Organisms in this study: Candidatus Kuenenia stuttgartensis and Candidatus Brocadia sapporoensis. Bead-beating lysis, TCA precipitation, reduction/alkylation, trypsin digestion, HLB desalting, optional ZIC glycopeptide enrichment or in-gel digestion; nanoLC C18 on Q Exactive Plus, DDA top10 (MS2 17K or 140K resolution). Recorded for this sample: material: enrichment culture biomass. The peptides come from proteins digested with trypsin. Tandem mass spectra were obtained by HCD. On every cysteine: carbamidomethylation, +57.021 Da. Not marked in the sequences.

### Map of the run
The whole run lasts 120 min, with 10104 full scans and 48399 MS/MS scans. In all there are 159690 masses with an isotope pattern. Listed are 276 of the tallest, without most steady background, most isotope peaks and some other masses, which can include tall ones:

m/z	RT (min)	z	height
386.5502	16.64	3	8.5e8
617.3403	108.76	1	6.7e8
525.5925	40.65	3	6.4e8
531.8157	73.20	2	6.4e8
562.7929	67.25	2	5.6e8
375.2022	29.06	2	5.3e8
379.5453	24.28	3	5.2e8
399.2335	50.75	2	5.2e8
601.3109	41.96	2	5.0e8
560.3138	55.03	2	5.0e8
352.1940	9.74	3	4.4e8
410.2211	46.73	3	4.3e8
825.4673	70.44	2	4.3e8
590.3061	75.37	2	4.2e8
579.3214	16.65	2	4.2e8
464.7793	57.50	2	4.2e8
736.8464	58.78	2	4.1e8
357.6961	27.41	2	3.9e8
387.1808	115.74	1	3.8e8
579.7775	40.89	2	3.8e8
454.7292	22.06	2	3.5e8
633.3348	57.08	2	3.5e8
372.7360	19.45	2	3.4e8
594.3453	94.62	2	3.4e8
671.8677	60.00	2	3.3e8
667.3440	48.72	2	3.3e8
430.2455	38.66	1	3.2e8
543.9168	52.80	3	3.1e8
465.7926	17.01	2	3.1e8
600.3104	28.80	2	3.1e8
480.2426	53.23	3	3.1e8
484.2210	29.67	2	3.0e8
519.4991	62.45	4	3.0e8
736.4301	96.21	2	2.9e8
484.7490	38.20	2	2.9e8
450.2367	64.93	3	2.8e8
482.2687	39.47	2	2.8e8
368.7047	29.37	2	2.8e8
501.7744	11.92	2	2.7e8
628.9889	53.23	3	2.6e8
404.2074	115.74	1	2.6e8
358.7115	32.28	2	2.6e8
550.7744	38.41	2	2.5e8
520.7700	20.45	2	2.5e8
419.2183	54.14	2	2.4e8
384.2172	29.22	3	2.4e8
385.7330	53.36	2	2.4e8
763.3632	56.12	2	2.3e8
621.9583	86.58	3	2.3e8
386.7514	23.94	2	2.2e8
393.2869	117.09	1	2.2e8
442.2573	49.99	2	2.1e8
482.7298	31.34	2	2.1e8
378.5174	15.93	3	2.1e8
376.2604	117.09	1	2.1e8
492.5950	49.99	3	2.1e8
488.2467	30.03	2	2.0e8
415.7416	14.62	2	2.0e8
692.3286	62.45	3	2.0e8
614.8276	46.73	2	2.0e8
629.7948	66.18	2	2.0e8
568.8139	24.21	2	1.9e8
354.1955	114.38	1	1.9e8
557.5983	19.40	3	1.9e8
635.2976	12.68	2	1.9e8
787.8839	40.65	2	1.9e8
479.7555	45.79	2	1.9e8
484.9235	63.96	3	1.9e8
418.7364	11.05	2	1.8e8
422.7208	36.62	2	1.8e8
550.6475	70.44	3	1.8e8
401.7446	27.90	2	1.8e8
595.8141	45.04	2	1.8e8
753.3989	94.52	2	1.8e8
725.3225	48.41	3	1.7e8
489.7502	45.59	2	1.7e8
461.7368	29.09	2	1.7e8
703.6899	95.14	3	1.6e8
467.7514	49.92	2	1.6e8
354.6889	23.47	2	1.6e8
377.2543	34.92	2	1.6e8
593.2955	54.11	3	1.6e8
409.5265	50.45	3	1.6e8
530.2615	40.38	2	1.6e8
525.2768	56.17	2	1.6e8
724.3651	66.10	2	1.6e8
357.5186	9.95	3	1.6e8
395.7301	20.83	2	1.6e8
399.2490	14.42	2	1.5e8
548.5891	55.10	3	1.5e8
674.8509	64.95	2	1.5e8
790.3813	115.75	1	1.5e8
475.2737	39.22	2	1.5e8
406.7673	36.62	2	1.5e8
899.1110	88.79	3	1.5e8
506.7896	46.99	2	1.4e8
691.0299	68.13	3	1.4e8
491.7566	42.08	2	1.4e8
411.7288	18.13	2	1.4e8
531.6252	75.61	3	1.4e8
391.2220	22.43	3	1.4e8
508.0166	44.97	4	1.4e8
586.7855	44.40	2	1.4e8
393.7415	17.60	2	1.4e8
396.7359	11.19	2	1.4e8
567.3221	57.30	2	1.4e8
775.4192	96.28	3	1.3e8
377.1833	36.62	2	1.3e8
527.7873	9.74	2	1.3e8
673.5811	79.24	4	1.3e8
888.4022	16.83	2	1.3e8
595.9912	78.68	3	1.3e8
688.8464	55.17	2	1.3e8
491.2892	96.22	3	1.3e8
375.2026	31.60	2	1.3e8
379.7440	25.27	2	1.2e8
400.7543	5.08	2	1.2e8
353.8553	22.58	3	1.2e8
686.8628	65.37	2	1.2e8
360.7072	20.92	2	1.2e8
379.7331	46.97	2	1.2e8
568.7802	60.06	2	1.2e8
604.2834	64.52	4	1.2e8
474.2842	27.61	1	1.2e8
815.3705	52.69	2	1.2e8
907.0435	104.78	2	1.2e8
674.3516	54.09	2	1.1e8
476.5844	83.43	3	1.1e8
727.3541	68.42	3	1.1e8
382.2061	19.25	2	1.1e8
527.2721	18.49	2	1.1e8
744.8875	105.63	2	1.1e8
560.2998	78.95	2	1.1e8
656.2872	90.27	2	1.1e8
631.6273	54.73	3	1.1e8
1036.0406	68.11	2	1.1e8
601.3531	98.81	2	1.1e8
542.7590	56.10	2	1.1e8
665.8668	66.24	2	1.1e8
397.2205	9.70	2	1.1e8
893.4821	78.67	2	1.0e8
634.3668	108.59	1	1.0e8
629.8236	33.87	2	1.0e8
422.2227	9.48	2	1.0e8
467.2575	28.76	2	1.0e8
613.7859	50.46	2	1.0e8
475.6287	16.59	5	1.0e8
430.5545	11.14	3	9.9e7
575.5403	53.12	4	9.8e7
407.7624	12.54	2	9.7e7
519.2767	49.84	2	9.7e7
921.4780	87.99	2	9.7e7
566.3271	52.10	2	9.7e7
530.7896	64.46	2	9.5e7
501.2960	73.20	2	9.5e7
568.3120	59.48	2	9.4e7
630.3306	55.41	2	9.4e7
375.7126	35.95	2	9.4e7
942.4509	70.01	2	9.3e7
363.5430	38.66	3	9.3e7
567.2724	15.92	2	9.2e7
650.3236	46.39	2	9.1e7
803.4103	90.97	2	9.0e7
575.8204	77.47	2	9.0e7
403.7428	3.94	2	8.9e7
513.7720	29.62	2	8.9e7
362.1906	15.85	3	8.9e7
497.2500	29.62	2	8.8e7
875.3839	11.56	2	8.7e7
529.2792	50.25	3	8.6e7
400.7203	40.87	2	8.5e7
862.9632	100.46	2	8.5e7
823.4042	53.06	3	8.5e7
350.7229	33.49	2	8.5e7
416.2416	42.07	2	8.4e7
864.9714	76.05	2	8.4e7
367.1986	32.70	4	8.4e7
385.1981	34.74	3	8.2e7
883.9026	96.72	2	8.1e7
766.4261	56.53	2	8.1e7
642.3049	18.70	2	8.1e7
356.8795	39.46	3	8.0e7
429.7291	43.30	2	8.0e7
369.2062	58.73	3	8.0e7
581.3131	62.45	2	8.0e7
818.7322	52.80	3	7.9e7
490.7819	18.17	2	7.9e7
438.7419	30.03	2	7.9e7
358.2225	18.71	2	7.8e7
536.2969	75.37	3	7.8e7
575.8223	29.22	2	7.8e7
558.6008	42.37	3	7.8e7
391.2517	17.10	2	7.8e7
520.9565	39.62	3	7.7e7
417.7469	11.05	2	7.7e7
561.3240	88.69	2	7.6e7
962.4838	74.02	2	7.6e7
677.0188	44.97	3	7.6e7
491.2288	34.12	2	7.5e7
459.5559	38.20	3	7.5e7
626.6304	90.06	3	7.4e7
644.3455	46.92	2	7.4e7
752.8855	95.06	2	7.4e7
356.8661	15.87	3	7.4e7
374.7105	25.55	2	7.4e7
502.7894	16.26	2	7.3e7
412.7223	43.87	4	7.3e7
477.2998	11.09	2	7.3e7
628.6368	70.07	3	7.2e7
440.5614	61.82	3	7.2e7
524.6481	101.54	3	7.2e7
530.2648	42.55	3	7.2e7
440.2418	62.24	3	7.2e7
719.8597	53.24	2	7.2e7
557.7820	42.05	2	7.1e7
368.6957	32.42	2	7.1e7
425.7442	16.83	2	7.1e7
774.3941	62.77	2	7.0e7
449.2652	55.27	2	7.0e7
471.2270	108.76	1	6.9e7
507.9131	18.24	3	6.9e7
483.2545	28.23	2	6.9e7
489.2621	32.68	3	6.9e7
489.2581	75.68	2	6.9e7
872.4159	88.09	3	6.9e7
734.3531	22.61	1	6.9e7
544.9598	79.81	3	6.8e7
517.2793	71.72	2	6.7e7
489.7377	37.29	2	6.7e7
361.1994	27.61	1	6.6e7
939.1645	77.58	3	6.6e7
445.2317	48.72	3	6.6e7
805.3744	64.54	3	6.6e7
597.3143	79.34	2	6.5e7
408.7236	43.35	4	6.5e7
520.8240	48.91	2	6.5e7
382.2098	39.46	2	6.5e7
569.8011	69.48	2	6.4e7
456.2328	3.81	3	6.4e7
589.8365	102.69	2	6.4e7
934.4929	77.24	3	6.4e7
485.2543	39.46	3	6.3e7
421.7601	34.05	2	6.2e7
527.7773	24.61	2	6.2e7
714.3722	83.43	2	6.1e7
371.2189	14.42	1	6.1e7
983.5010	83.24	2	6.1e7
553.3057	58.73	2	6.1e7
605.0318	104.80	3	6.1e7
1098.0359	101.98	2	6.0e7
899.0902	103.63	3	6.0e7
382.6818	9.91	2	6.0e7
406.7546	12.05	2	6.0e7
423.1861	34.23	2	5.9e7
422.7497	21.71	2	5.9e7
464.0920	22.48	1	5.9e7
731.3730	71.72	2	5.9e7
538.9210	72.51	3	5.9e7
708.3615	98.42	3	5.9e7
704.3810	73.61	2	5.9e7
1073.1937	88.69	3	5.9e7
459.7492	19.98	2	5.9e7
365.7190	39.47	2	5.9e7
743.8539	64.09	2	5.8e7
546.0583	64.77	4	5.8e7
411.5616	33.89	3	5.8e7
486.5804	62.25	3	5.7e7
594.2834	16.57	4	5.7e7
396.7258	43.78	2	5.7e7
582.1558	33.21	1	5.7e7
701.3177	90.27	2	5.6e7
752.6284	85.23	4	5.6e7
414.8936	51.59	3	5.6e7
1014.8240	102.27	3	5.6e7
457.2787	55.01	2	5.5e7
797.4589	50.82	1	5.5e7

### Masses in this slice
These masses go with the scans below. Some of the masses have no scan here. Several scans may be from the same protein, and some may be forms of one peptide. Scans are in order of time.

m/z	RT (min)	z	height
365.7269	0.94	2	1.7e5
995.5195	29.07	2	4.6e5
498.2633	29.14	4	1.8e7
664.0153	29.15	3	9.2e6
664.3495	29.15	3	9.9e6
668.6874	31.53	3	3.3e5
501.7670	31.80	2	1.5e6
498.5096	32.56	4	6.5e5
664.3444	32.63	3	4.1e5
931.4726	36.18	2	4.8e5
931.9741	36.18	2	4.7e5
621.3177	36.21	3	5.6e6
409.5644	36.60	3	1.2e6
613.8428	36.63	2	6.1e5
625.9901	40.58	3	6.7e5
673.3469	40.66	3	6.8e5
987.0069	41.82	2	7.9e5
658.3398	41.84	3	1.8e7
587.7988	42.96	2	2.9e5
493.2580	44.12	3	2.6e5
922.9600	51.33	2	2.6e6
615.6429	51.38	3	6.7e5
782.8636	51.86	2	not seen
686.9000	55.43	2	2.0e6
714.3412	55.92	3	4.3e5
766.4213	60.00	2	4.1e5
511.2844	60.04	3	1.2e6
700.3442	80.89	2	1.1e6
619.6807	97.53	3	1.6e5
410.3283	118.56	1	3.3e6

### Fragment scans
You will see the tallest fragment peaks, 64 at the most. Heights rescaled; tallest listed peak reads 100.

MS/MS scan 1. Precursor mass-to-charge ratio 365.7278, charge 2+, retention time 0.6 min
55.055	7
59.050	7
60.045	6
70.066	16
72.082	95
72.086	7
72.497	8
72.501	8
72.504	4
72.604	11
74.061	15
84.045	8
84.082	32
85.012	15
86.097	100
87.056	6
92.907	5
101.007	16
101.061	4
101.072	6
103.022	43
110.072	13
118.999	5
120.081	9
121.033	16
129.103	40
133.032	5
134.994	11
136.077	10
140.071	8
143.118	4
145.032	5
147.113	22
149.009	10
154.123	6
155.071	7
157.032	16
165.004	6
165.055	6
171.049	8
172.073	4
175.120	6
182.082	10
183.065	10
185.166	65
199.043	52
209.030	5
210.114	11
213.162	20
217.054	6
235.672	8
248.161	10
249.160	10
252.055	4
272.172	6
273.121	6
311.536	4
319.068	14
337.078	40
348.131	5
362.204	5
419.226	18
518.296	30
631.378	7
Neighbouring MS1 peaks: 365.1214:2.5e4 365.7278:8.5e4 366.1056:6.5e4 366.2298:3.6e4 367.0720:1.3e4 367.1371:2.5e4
Explained peaks: imm. V 72.082; imm. T 74.061; imm. K-NH3 84.082; imm. L/I 86.097; imm. N 87.056; y1-H2O 129.103; y1 147.113; a2 185.166; y4²⁺ 210.114; b2 213.162; y2 248.161; int(GNT) 273.121; y3 362.204; y4 419.226; y5 518.296; y6 631.378
Rank 1: VLVGNTK
Confidence: 0.99

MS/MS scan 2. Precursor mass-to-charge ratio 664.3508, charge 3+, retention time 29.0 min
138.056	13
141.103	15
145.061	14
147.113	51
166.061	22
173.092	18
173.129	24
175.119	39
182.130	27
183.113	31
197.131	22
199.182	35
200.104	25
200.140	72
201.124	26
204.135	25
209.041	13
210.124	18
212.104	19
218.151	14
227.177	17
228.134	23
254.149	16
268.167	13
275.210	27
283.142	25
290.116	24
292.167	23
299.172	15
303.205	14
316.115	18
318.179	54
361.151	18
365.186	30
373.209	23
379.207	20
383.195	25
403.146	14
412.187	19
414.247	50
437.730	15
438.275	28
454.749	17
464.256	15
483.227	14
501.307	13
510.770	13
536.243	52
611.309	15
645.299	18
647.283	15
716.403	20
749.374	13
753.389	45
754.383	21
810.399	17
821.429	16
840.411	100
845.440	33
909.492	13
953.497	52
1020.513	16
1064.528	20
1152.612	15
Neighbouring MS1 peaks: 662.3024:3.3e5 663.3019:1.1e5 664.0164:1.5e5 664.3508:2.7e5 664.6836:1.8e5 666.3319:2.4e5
Explained peaks: y1 147.113; a2 200.140; b2-H2O 210.124; b2 228.134; b5-NH3²⁺ 254.149; y2 275.210; int(PNA) 283.142; b3 299.172; int(GEE) 316.115; int(SGEE) 403.146; y7-NH3²⁺ 412.187; y3 438.275; b10-NH3²⁺ 510.770; y6 753.389; b8-NH3 821.429; y7 840.411; b9 909.492; y8 953.497; b10-NH3 1020.513; y9-NH3 1064.528; y10 1152.612
Rank 1: QVAKPNAEAQLSGEEYKK at M+1
Confidence: 0.99

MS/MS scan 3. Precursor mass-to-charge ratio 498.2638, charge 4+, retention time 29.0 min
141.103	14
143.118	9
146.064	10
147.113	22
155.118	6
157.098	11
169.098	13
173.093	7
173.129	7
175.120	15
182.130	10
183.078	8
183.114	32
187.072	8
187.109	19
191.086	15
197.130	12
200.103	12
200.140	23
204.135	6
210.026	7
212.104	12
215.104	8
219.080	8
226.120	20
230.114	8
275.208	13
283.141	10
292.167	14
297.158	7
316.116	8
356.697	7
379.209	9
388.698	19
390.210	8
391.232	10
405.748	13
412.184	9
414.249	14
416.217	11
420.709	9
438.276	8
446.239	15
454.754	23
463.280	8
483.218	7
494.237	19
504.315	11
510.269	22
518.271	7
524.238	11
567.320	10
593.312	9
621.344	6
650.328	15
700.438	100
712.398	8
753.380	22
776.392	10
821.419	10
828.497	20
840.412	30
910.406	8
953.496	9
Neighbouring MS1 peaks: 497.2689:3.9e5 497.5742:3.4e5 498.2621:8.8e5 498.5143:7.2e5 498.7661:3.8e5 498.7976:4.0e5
Explained peaks: y1 147.113; a2 200.140; y2 275.208; int(PNA) 283.141; int(GEE) 316.116; int(PNAE) 412.184; y7²⁺ 420.709; y3 438.276; b9-H2O²⁺ 446.239; int(PNAEA) 483.218; b10-H2O²⁺ 510.269; y4 567.320; y6 753.380; b8-NH3 821.419; y7 840.412; y8 953.496
Rank 1: QVAKPNAEAQLSGEEYKK
Confidence: 0.90

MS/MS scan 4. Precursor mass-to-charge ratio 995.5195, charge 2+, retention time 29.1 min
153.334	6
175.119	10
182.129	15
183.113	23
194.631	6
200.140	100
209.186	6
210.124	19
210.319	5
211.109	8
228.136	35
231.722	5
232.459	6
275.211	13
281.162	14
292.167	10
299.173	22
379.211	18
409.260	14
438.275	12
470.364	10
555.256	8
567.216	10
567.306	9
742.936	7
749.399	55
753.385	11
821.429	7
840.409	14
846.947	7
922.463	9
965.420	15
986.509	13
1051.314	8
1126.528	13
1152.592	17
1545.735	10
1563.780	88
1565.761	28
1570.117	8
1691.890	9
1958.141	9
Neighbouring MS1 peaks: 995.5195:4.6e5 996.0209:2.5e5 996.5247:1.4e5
The same neutral mass as scan 3, in a different charge state and at about the same time. Shared peaks include that scan's y2, y3, y4, y6 and y7.
Explained peaks: a2 200.140; b2-H2O 210.124; b2-NH3 211.109; b2 228.136; y2 275.211; b3-H2O 281.162; int(YK) 292.167; b3 299.173; b4-H2O 409.260; y3 438.275; y4 567.306; y6 753.385; b8-NH3 821.429; y7 840.409; b17²⁺ 922.463; p-H2O²⁺ 986.509; y10 1152.592; y14-H2O 1545.735; y14 1563.780; y15 1691.890
Rank 1: QVAKPNAEAQLSGEEYKK
Confidence: 0.99

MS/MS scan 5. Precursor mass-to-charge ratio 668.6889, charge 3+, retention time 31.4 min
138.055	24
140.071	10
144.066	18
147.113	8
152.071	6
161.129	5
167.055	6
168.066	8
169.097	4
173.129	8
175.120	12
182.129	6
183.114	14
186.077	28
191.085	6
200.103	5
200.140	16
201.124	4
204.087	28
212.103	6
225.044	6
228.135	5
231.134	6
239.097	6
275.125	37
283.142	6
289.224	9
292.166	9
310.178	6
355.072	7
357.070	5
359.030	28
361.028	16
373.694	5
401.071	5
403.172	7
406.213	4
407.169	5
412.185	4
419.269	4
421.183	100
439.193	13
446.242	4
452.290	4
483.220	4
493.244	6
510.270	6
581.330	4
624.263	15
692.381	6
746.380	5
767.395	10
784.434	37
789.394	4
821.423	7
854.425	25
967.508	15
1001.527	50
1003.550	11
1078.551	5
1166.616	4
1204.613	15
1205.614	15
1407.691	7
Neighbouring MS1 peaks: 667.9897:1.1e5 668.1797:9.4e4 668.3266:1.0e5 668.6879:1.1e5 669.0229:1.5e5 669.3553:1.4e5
Against scan 3, this peptide measures about 14.02 Da heavier. Shared peaks include scan 3's y1. Moved by the same mass: scan 3's y2 to 289.224, y3 to 452.290, y4 to 581.330, y6 to 767.395, y7 to 854.425.
Explained peaks: y1 147.113; a2 200.140; b2 228.135; y2 289.224; b9-H2O²⁺ 446.242; y3 452.290; b10-H2O²⁺ 510.270; y4 581.330; b7-NH3 692.381; y6 767.395; y14²⁺ 789.394; b8-NH3 821.423; y7 854.425; y8 967.508; y9-NH3 1078.551; y10 1166.616
Rank 1: QVAKPNAEAQLSGEEYK[+14.0157]K
Confidence: 0.80
Alternatives: QVAKPNAEAQLSGEEYKK[+14.0157], probability 0.10
Localization is not certain.

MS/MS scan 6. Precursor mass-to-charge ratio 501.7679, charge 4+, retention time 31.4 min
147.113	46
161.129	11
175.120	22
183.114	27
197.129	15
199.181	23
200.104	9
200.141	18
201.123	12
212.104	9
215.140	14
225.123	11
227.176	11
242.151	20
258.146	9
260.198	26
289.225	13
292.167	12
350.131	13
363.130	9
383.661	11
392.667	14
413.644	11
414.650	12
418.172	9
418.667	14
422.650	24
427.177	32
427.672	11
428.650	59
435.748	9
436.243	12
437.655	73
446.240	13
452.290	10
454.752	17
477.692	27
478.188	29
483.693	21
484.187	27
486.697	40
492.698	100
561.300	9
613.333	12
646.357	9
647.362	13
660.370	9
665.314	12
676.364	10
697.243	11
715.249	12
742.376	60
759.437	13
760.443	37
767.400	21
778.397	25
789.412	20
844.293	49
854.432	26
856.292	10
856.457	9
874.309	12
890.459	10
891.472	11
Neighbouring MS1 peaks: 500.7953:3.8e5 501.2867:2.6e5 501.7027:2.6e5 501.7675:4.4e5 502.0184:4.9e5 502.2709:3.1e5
Explained peaks: y1 147.113; a2 200.141; y2 289.225; b9-H2O²⁺ 446.240; y3 452.290; y6 767.400; y7 854.432; b9-H2O 891.472
Rank 1: QVAKPNAEAQLSGEEYK[+14.0157]K
Confidence: 0.35
Alternatives: something unlisted, probability 0.65

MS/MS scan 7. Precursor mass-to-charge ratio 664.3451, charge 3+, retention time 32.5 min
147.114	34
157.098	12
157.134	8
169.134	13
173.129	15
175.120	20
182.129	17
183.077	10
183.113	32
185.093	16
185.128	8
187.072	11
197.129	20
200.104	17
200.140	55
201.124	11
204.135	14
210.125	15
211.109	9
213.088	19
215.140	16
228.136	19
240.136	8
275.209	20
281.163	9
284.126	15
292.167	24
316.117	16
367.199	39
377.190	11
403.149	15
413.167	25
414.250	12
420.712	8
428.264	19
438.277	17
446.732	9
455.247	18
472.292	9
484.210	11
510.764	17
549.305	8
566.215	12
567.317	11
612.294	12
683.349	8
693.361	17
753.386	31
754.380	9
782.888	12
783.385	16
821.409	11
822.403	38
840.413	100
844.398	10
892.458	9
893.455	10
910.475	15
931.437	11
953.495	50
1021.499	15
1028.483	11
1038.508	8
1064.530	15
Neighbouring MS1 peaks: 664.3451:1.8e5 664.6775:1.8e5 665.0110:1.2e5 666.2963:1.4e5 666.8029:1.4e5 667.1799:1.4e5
Compared with scan 3, this peptide measures about 0.99 Da heavier. Shared peaks include that scan's y1, y2, y3, y4, y6, y7, y7²⁺ and y8.
Explained peaks: y1 147.114; int(LS-CO) 173.129; int(LS-H2O) 183.113; int(PN[+0.9840]-CO) 185.093; int(N[+0.9840]A) 187.072; int(AQ) 200.104; a2 200.140; int(LS) 201.124; b2-H2O 210.125; b2-NH3 211.109; int(PN[+0.9840]) 213.088; b2 228.136; y2 275.209; b3-H2O 281.163; int(PN[+0.9840]A) 284.126; int(YK) 292.167; int(N[+0.9840]AE) 316.117; y6²⁺ 377.190; int(SGEE) 403.149; int(PN[+0.9840]AE) 413.167; y7²⁺ 420.712; y3 438.277; b9-H2O²⁺ 446.732; int(PN[+0.9840]AEA) 484.210; b10-H2O²⁺ 510.764; y4-H2O 549.305; y4 567.317; b7-NH3 693.361; y6 753.386; y14²⁺ 782.888; y14²⁺ iso1 783.385; b8-H2O 821.409; b8-NH3 822.403; y7 840.413; b9-H2O 892.458; b9-NH3 893.455; b9 910.475; y8 953.495; b10-NH3 1021.499; b10 1038.508; y9-NH3 1064.530
Rank 1: QVAKPN[+0.9840]AEAQLSGEEYKK
Confidence: 0.98

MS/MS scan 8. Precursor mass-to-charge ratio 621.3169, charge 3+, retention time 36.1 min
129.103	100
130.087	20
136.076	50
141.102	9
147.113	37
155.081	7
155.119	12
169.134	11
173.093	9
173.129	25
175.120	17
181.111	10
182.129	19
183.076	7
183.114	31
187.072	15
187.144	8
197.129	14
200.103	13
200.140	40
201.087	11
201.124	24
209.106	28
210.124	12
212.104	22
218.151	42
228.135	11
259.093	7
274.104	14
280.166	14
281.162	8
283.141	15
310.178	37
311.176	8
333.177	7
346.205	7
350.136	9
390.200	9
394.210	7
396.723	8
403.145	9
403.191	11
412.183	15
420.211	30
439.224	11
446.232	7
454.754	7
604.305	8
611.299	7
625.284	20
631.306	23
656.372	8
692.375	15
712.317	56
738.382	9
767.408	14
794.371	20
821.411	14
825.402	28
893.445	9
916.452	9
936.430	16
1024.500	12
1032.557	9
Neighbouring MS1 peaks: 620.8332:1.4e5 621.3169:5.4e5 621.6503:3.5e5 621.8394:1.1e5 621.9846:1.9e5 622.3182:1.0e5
Against scan 4, this peptide measures about 128.10 Da lighter. Recurring here: that scan's b2. Shifted by that mass: scan 4's y2 to 147.113 (y1 here), y3 to 310.178 (y2 here), y6 to 625.284 (y5 here), y7 to 712.317 (y6 here), y10 to 1024.500 (y9 here).
Explained peaks: y1-H2O 129.103; y1-NH3 130.087; imm. Y 136.076; y1 147.113; a2 200.140; b2-H2O 210.124; b2 228.135; int(SGE) 274.104; b3-H2O 281.162; int(PNA) 283.141; y2 310.178; b6-NH3²⁺ 311.176; int(SGEE) 403.145; int(PNAE) 412.183; y3 439.224; y5 625.284; b7-NH3 692.375; y6 712.317; b8-NH3 821.411; y7 825.402; y8-NH3 936.430; y9 1024.500
Rank 1: QVAKPNAEAQLSGEEYK
Confidence: 0.99

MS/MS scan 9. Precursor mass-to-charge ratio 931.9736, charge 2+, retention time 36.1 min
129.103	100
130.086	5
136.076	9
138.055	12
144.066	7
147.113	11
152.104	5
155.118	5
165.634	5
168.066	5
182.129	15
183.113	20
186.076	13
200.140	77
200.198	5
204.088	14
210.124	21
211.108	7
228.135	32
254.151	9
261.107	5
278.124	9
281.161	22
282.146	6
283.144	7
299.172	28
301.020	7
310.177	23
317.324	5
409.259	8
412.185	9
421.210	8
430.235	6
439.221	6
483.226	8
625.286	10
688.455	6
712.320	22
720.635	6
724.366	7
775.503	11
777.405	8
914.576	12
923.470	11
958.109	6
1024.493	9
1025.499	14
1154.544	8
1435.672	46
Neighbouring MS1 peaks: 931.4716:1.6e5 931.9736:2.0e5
Explained peaks: y1-H2O 129.103; y1-NH3 130.086; imm. Y 136.076; y1 147.113; a2 200.140; b2-H2O 210.124; b2-NH3 211.108; b2 228.135; b3-H2O 281.161; b3-NH3 282.146; b3 299.172; y2 310.177; b4-H2O 409.259; int(PNAE) 412.185; y3-H2O 421.210; y3 439.221; y5 625.286; y6 712.320; y9 1024.493; y9 iso1 1025.499; y13 1435.672
Rank 1: QVAKPNAEAQLSGEEYK at M+1
Confidence: 0.99

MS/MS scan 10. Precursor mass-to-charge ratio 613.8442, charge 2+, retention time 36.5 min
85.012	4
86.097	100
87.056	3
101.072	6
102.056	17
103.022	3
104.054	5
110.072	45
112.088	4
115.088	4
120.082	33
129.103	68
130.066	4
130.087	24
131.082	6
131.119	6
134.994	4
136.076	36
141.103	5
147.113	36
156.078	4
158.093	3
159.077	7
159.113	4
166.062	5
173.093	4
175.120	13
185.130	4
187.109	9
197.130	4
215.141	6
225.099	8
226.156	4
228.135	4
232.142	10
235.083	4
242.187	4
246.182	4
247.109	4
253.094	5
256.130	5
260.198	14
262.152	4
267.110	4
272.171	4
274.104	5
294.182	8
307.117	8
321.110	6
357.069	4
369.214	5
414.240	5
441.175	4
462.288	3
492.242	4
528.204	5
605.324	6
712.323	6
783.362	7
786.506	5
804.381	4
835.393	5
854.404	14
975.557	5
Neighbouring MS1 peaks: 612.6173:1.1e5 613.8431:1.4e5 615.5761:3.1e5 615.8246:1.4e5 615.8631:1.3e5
Explained peaks: imm. L/I 86.097; imm. E 102.056; imm. H 110.072; y1-H2O 129.103; y1-NH3 130.087; y1 147.113; int(LA) 185.130; int(HS) 225.099; y2-H2O 242.187; y2 260.198; int(EH) 267.110; b4 441.175; y9²⁺ 462.288; b5 528.204; p-NH3²⁺ 605.324; b7 712.323; b8 783.362; y8 786.506; b9 854.404
Rank 1: SSEHSLAAAIIK
Confidence: 0.99

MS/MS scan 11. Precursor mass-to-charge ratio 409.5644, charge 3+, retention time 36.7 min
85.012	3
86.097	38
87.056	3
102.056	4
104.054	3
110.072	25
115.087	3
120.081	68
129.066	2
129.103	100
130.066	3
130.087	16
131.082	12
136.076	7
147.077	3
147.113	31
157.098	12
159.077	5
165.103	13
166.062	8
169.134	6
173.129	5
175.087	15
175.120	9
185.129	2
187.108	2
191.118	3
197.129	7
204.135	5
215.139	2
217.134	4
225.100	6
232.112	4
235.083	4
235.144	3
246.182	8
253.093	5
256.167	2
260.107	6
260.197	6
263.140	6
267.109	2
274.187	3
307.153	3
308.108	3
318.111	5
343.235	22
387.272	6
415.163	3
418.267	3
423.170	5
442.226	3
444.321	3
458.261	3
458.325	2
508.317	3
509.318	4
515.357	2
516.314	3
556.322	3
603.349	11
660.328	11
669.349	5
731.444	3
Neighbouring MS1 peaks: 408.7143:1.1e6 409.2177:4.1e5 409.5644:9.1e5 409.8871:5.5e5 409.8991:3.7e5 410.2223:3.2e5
Explained peaks: imm. L/I 86.097; imm. E 102.056; imm. H 110.072; y1-H2O 129.103; y1-NH3 130.087; a2 147.077; y1 147.113; int(LAA) 256.167; y2 260.197; b4-H2O 423.170; y4 444.321; y5 515.357
Rank 1: SSEHSLAAAIIK
Confidence: 0.90

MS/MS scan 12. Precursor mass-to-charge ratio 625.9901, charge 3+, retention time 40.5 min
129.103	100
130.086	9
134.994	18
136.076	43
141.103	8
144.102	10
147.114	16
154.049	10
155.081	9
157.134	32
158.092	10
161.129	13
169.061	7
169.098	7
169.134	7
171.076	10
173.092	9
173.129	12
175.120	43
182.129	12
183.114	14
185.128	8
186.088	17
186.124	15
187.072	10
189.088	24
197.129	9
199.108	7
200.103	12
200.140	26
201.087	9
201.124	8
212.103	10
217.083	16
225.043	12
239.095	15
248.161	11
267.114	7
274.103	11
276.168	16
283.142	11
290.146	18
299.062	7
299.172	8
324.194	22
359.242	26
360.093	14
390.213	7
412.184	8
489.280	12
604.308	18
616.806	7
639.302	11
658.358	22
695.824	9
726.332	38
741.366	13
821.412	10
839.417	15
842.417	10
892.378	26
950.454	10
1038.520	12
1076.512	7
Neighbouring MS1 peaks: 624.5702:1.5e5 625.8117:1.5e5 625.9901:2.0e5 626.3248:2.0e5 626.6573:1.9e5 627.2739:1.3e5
Explained peaks: y1-H2O 129.103; y1-NH3 130.086; imm. Y 136.076; y1 147.114; a2 200.140; int(SGE) 274.103; int(PNA) 283.142; b3 299.172; int(PNAE) 412.184; y5 639.302; y6 726.332; b8-NH3 821.412; y7 839.417; y8-NH3 950.454; y9 1038.520
Rank 1: QVAKPNAEAQLSGEE[+14.0157]YK
Confidence: 0.15
Alternatives: QVAKPNAEAQLSGE[+14.0157]EYK, probability 0.15; something unlisted, probability 0.70
Localization is not certain.

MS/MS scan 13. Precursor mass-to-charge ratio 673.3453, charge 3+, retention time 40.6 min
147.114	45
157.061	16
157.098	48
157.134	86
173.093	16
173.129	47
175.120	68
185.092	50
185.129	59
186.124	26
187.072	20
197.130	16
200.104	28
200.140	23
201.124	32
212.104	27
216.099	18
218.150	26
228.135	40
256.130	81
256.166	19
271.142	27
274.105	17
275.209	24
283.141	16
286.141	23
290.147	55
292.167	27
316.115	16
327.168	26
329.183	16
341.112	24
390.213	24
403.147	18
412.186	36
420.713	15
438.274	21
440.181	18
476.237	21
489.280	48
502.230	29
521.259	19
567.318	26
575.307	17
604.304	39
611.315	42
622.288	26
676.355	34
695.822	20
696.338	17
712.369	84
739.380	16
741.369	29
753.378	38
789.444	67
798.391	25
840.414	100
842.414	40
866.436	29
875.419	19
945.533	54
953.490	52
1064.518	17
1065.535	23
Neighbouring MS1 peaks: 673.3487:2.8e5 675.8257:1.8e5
Compared with scan 3, this peptide measures about 27.99 Da heavier. The peaks in common include that scan's y1, y2, y3, y4, y6, y7, y7²⁺ and y8.
Explained peaks: y1 147.114; b1 157.061; b4²⁺ 228.135; b2 256.130; int(SGE) 274.105; y2 275.209; int(PNA) 283.141; int(GEE) 316.115; b3 327.168; int(QLS) 329.183; int(SGEE) 403.147; int(PNAE) 412.186; y7²⁺ 420.713; y3 438.274; y4 567.318; y6 753.378; y7 840.414; b8 866.436; y8 953.490; y9-NH3 1064.518; b10 1065.535
Rank 1: [+27.9949]-QVAKPNAEAQLSGEEYKK
Confidence: 0.90

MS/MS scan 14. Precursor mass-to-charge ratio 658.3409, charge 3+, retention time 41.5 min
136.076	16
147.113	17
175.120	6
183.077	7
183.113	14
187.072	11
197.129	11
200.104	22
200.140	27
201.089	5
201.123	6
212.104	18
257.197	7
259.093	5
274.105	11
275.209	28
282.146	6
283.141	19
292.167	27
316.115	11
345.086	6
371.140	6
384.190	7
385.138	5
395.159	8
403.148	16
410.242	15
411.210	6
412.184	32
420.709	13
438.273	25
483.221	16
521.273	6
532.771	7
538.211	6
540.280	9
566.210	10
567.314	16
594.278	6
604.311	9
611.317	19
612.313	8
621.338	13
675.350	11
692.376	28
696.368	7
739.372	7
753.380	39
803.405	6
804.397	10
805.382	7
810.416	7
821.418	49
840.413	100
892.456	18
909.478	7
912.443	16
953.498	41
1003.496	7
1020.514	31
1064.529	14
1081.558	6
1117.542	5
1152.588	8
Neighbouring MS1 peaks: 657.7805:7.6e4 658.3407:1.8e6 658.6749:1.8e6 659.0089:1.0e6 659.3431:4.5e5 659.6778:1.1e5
Relative to scan 4, this peptide measures about 17.02 Da lighter. Shared peaks include scan 4's y2, y3, y4, y6, y7 and y10. Shifted by that mass: that scan's b3 to 282.146.
Explained peaks: imm. Y 136.076; y1 147.113; int(AE-H2O) 183.077; a2 183.113; int(GE) 187.072; int(AQ) 200.104; int(AK) 200.140; int(AE) 201.089; int(LS) 201.123; int(PN) 212.104; y2-H2O 257.197; int(EE) 259.093; int(SGE) 274.105; y2 275.209; b3 282.146; int(PNA) 283.141; int(YK) 292.167; int(GEE) 316.115; int(SGEE) 403.148; b4 410.242; b8²⁺ 411.210; int(PNAE) 412.184; y7²⁺ 420.709; y3 438.273; int(PNAEA) 483.221; y9-NH3²⁺ 532.771; y4 567.314; b6-NH3 604.311; b6 621.338; b7-NH3 675.350; b7 692.376; y6 753.380; b8-H2O 803.405; b8-NH3 804.397; b8 821.418; y7 840.413; b9 892.456; y8 953.498; b10-NH3 1003.496; b10 1020.514; y9-NH3 1064.529; y9 1081.558; y10 1152.588
Rank 1: [-17.0265]-QVAKPNAEAQLSGEEYKK
Confidence: 0.99

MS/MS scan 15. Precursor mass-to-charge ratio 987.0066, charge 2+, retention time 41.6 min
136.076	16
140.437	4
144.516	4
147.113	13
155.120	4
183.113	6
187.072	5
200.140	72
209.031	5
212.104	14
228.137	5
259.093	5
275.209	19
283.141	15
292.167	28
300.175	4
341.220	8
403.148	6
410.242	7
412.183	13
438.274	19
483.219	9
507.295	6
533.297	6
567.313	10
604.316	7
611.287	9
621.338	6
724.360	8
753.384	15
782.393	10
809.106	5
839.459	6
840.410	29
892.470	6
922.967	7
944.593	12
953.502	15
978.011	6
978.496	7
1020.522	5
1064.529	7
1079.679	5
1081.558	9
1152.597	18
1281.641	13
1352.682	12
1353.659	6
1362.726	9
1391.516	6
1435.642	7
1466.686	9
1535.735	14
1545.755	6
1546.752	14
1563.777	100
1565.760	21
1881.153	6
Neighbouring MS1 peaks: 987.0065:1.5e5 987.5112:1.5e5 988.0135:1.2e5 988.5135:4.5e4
Same neutral mass as scan 14, in a different charge state and at about the same time. Shared peaks include scan 14's y2, y3, y4, y6, y7, y8, y9 and y10.
Explained peaks: imm. Y 136.076; y1 147.113; a2 183.113; int(GE) 187.072; int(AK) 200.140; int(PN) 212.104; int(EE) 259.093; y2 275.209; int(PNA) 283.141; int(YK) 292.167; int(SGEE) 403.148; b4 410.242; int(PNAE) 412.183; y3 438.274; int(PNAEA) 483.219; b5 507.295; y4 567.313; b6-NH3 604.316; b6 621.338; y6 753.384; y14²⁺ 782.393; y7 840.410; b9 892.470; y17-NH3²⁺ 922.967; y8 953.502; p-H2O²⁺ 978.011; p-NH3²⁺ 978.496; b10 1020.522; y9-NH3 1064.529; y9 1081.558; y10 1152.597; y11 1281.641; y12 1352.682; b15 1535.735; y14-H2O 1545.755; y14-NH3 1546.752; y14 1563.777
Rank 1: [-17.0265]-QVAKPNAEAQLSGEEYKK
Confidence: 0.99

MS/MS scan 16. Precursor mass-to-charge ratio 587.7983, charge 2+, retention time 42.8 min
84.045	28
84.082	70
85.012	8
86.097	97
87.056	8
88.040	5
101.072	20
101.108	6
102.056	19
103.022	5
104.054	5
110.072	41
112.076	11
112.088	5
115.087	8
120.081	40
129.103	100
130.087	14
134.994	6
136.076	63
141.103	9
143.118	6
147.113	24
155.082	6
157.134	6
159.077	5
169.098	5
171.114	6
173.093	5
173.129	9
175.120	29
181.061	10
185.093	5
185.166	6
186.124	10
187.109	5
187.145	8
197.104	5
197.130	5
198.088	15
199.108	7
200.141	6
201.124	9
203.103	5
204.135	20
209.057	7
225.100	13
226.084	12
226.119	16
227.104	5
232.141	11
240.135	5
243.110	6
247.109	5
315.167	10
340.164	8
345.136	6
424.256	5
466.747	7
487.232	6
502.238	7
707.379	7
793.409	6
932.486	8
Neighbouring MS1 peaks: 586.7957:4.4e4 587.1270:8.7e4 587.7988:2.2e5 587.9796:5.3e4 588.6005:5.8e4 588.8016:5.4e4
Explained peaks: imm. E-H2O 84.045; imm. K-NH3 84.082; imm. L/I 86.097; imm. N 87.056; a1 101.072; imm. K 101.108; imm. E 102.056; imm. F 120.081; y1-H2O 129.103; y1-NH3 130.087; y1 147.113; y2-H2O 186.124; y2-NH3 187.109; y2 204.135; b2-H2O 225.100; b2-NH3 226.084; b2 243.110; y3-H2O 315.167; b3 340.164; y8²⁺ 466.747; int(PQNF) 487.232; y6 707.379; y8 932.486
Rank 1: QNPQNFLEGK
Confidence: 0.99

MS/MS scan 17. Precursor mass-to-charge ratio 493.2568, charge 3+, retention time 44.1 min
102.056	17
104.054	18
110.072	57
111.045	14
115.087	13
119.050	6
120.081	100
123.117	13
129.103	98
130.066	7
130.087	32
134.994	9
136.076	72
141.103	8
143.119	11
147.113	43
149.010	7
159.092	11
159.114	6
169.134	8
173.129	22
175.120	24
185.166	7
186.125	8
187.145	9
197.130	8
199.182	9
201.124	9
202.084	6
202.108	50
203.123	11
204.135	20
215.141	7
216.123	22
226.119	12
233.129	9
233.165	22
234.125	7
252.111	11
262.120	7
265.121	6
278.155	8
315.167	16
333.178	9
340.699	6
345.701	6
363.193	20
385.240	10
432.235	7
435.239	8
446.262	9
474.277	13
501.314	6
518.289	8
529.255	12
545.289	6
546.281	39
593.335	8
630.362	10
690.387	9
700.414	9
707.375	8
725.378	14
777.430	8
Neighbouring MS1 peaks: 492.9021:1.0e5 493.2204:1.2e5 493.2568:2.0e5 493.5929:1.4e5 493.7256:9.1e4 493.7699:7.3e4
Against scan 16, this peptide measures about 303.17 Da heavier. Recurring here: that scan's y1, y2 and y6. Moved by the same mass: scan 16's b2 to 546.281 (b4 here).
Explained peaks: imm. E 102.056; imm. F 120.081; y1-H2O 129.103; y1-NH3 130.087; y1 147.113; y2-H2O 186.125; y2 204.135; y3-H2O 315.167; y3 333.178; b3 432.235; y4 446.262; a4 518.289; b4-NH3 529.255; b4 546.281; y5 593.335; y6 707.375
Rank 1: FRQNPQNFLEGK
Confidence: 0.99

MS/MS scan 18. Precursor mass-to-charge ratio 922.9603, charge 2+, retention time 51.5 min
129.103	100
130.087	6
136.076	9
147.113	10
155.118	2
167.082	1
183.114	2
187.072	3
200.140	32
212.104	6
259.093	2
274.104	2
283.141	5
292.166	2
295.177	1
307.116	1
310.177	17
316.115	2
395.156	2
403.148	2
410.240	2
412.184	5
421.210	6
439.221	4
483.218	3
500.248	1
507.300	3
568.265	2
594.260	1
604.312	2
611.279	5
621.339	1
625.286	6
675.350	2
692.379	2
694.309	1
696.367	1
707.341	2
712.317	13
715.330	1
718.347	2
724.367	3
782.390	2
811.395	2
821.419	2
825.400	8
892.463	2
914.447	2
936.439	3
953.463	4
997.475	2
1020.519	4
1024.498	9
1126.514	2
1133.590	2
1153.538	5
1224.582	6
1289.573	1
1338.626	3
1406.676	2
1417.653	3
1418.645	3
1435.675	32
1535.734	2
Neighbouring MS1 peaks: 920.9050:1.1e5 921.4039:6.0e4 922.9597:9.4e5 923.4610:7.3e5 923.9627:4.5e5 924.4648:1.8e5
Compared with scan 8, the neutral mass is about 17.02 Da lighter. Recurring here: scan 8's y1, y2, y3, y5, y6, y7 and y9.
Explained peaks: y1-H2O 129.103; y1-NH3 130.087; imm. Y 136.076; y1 147.113; a2 183.114; int(GE) 187.072; int(AK) 200.140; int(PN) 212.104; int(EE) 259.093; int(SGE) 274.104; int(PNA) 283.141; y2-H2O 292.166; y2 310.177; int(GEE) 316.115; int(SGEE) 403.148; b4 410.240; int(PNAE) 412.184; y3-H2O 421.210; y3 439.221; b5 507.300; y4 568.265; b6-NH3 604.312; int(PNAEAQ) 611.279; b6 621.339; y5 625.286; b7-NH3 675.350; b7 692.379; y6-H2O 694.309; y6 712.317; y13²⁺ 718.347; y14²⁺ 782.390; b8 821.419; y7 825.400; b9 892.463; p-NH3²⁺ 914.447; y8-NH3 936.439; y8 953.463; b10 1020.519; y9 1024.498; b11 1133.590; y10 1153.538; y11 1224.582; y12 1338.626; y13-H2O 1417.653; y13-NH3 1418.645; y13 1435.675; b15 1535.734
Rank 1: [-17.0265]-QVAKPNAEAQLSGEEYK
Confidence: 0.99

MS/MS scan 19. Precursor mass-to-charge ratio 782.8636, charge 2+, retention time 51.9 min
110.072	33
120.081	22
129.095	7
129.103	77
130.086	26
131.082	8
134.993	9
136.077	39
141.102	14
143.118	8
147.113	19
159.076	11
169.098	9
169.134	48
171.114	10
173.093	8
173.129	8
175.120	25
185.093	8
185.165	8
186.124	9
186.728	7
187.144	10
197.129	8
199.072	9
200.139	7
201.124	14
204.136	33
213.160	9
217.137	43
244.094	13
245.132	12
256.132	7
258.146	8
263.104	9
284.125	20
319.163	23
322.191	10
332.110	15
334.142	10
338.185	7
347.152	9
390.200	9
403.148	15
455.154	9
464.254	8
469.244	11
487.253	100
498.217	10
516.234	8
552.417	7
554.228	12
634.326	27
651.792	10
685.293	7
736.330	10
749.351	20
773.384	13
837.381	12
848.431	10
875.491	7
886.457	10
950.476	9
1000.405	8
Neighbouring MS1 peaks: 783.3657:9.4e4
Explained peaks: imm. F 120.081; y1-H2O 129.103; y1-NH3 130.086; y1 147.113; y2-H2O 186.124; y2 204.136; a2 217.137; int(ADG) 244.094; b2 245.132; int(PAD) 284.125; y3 319.163; y4 390.200; y5-H2O 469.244; y5 487.253; y6 634.326; y12-NH3²⁺ 651.792; y7 749.351; y8 848.431
Rank 1: LMQDNNVDFPADGK at M+1
Confidence: 0.98

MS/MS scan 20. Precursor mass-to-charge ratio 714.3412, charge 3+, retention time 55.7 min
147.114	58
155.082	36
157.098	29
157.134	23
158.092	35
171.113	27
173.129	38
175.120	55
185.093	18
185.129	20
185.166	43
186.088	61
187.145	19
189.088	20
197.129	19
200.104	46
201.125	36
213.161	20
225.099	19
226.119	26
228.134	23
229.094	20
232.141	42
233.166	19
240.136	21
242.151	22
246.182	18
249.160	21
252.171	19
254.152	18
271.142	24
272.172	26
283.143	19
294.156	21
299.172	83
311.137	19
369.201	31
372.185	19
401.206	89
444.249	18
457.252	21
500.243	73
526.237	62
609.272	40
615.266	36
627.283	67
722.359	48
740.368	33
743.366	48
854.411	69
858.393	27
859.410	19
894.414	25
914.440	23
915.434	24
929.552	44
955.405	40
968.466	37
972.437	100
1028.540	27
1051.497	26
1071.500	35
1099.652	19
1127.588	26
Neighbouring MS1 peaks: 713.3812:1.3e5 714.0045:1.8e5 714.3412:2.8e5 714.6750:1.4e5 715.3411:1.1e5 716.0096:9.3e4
Explained peaks: y1-NH3 158.092; y1 175.120; a2 233.166; b8 859.410; y8-H2O 1051.497; b10 1071.500
Rank 1: IFSLDDAPDPEYVDMTRR at M+1
Confidence: 0.30
Alternatives: something unlisted, probability 0.70

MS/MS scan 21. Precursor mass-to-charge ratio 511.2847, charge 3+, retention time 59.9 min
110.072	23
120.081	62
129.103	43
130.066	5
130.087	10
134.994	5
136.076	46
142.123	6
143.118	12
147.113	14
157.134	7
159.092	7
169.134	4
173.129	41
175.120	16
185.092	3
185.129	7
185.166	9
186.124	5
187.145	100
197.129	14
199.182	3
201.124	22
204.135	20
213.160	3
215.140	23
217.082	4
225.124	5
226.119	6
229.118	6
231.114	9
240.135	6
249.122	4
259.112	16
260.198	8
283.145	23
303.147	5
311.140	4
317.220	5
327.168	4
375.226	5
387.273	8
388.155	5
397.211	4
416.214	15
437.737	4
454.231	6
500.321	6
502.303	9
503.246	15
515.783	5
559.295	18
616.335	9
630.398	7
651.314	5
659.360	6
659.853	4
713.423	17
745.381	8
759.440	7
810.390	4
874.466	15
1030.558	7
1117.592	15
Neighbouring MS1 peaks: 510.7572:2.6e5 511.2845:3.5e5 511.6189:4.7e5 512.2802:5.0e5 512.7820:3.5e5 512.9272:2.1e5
Explained peaks: y1 175.120; a2 187.145; b2-H2O 197.129; b2 215.140; y3 387.273; y7²⁺ 437.737; y4 502.303; b10²⁺ 515.783; y10²⁺ 559.295; y5 630.398; y12²⁺ 659.360; y6 759.440; y7 874.466; b10 1030.558; y10 1117.592
Rank 1: TISLSGVDEKDVLR
Confidence: 0.99

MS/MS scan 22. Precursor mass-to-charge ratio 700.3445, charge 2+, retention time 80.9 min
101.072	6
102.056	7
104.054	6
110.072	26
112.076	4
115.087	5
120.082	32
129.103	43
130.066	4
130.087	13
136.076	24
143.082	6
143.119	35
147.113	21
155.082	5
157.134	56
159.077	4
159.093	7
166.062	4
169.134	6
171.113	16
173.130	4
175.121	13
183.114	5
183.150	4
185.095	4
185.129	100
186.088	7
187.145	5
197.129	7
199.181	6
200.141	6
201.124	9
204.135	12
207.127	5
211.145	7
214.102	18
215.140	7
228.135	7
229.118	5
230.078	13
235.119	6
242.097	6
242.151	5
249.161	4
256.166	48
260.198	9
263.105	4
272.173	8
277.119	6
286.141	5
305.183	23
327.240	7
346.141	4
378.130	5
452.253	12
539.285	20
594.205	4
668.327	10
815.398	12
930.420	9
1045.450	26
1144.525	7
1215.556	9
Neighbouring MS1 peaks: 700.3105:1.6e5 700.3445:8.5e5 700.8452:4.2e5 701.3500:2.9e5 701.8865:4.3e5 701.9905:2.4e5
Explained peaks: imm. E 102.056; int(AA-CO) 115.087; imm. F 120.082; y1-H2O 129.103; y1-NH3 130.087; int(AA) 143.082; int(AV-CO) 143.119; y1 147.113; a2 157.134; int(TG) 159.077; int(AV) 171.113; b2 185.129; y2 204.135; int(AAV) 242.151; b3 256.166; int(DF) 263.105; int(FE) 277.119; int(AVD) 286.141; y3 305.183; int(DDF) 378.130; y4 452.253; y5 539.285; y6 668.327; y7 815.398; y8 930.420; y9 1045.450; y10 1144.525; y11 1215.556
Rank 1: LAAVDDFESFTGK
Confidence: 0.99

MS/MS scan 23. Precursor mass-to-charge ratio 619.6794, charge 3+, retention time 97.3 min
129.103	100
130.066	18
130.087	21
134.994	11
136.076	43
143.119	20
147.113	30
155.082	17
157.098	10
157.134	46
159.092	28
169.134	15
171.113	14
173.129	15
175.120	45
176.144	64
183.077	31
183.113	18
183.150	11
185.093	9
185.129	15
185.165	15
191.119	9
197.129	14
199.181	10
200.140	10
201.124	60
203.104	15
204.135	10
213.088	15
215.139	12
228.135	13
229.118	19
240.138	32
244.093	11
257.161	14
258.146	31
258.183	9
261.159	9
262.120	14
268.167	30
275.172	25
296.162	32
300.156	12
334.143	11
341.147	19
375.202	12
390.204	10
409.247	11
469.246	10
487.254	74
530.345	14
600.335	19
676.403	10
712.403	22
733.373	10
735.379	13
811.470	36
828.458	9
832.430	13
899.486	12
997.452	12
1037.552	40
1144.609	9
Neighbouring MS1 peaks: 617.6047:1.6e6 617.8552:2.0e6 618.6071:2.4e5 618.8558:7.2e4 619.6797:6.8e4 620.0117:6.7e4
Explained peaks: y1-H2O 129.103; y1-NH3 130.087; y1 147.113; y2-H2O 257.161; y2-NH3 258.146; y2 275.172; int(ADI) 300.156; int(FAD) 334.143; int(PDQ) 341.147; int(QVF) 375.202; y3 390.204; y4-H2O 469.246; y4 487.254; y5 600.335; b6 712.403; b7 811.470; y7 828.458; y8 899.486; b10 1144.609
Rank 1: KLNIDQVFADILPDQK
Confidence: 0.99

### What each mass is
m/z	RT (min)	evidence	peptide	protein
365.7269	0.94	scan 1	VLVGNTK	copA
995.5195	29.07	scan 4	QVAKPNAEAQLSGEEYKK	nirS
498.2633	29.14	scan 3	QVAKPNAEAQLSGEEYKK	nirS
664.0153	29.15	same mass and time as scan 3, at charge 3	QVAKPNAEAQLSGEEYKK	nirS
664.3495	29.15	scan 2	QVAKPNAEAQLSGEEYKK at M+1	nirS
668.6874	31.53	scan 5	QVAKPNAEAQLSGEEYK[+14.0157]K (site uncertain)	nirS
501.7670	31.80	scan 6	QVAKPNAEAQLSGEEYK[+14.0157]K (only a guess)	nirS, if the peptide is right
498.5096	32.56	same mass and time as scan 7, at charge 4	QVAKPN[+0.9840]AEAQLSGEEYKK	nirS
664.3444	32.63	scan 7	QVAKPN[+0.9840]AEAQLSGEEYKK	nirS
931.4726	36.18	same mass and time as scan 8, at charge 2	QVAKPNAEAQLSGEEYK	nirS
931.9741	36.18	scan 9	QVAKPNAEAQLSGEEYK at M+1	nirS
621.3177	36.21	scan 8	QVAKPNAEAQLSGEEYK	nirS
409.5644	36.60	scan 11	SSEHSLAAAIIK	copA
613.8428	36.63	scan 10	SSEHSLAAAIIK	copA
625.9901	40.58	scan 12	QVAKPNAEAQLSGEE[+14.0157]YK (only a guess)	nirS, if the peptide is right
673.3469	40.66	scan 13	[+27.9949]-QVAKPNAEAQLSGEEYKK	nirS
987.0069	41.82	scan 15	[-17.0265]-QVAKPNAEAQLSGEEYKK	nirS
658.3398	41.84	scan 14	[-17.0265]-QVAKPNAEAQLSGEEYKK	nirS
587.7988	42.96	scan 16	QNPQNFLEGK	copA
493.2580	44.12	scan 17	FRQNPQNFLEGK	copA
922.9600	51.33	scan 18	[-17.0265]-QVAKPNAEAQLSGEEYK	nirS
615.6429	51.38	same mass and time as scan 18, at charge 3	[-17.0265]-QVAKPNAEAQLSGEEYK	nirS
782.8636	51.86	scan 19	LMQDNNVDFPADGK at M+1	copA
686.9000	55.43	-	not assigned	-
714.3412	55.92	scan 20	IFSLDDAPDPEYVDMTRR at M+1 (only a guess)	copA, if the peptide is right
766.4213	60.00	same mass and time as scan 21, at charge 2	TISLSGVDEKDVLR	copA
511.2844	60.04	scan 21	TISLSGVDEKDVLR	copA
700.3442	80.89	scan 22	LAAVDDFESFTGK	copA
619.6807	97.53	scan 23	KLNIDQVFADILPDQK	copA
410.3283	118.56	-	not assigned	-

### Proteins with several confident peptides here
- Scans 1, 10, 11, 16, 17, 19, 21, 22 and 23: 8 peptides of Strongly similar to copper-transporting ATPase (copA, Q1Q601, Kuenenia stuttgartiensis). These scans cover residues 48-59, 474-487, 495-506, 515-527, 538-558 and 623-638 of its 769 residues. Scan 20 may belong here too.
- Scans 2, 3, 4, 5, 7, 8, 9, 13, 14, 15 and 18: 2 peptides of Strongly similar to cd1 nitrite reductase NirS (nirS, Q1Q4F5, Kuenenia stuttgartiensis). These scans cover residues 35-52 of its 621 residues. Scans 6 and 12 may belong here too.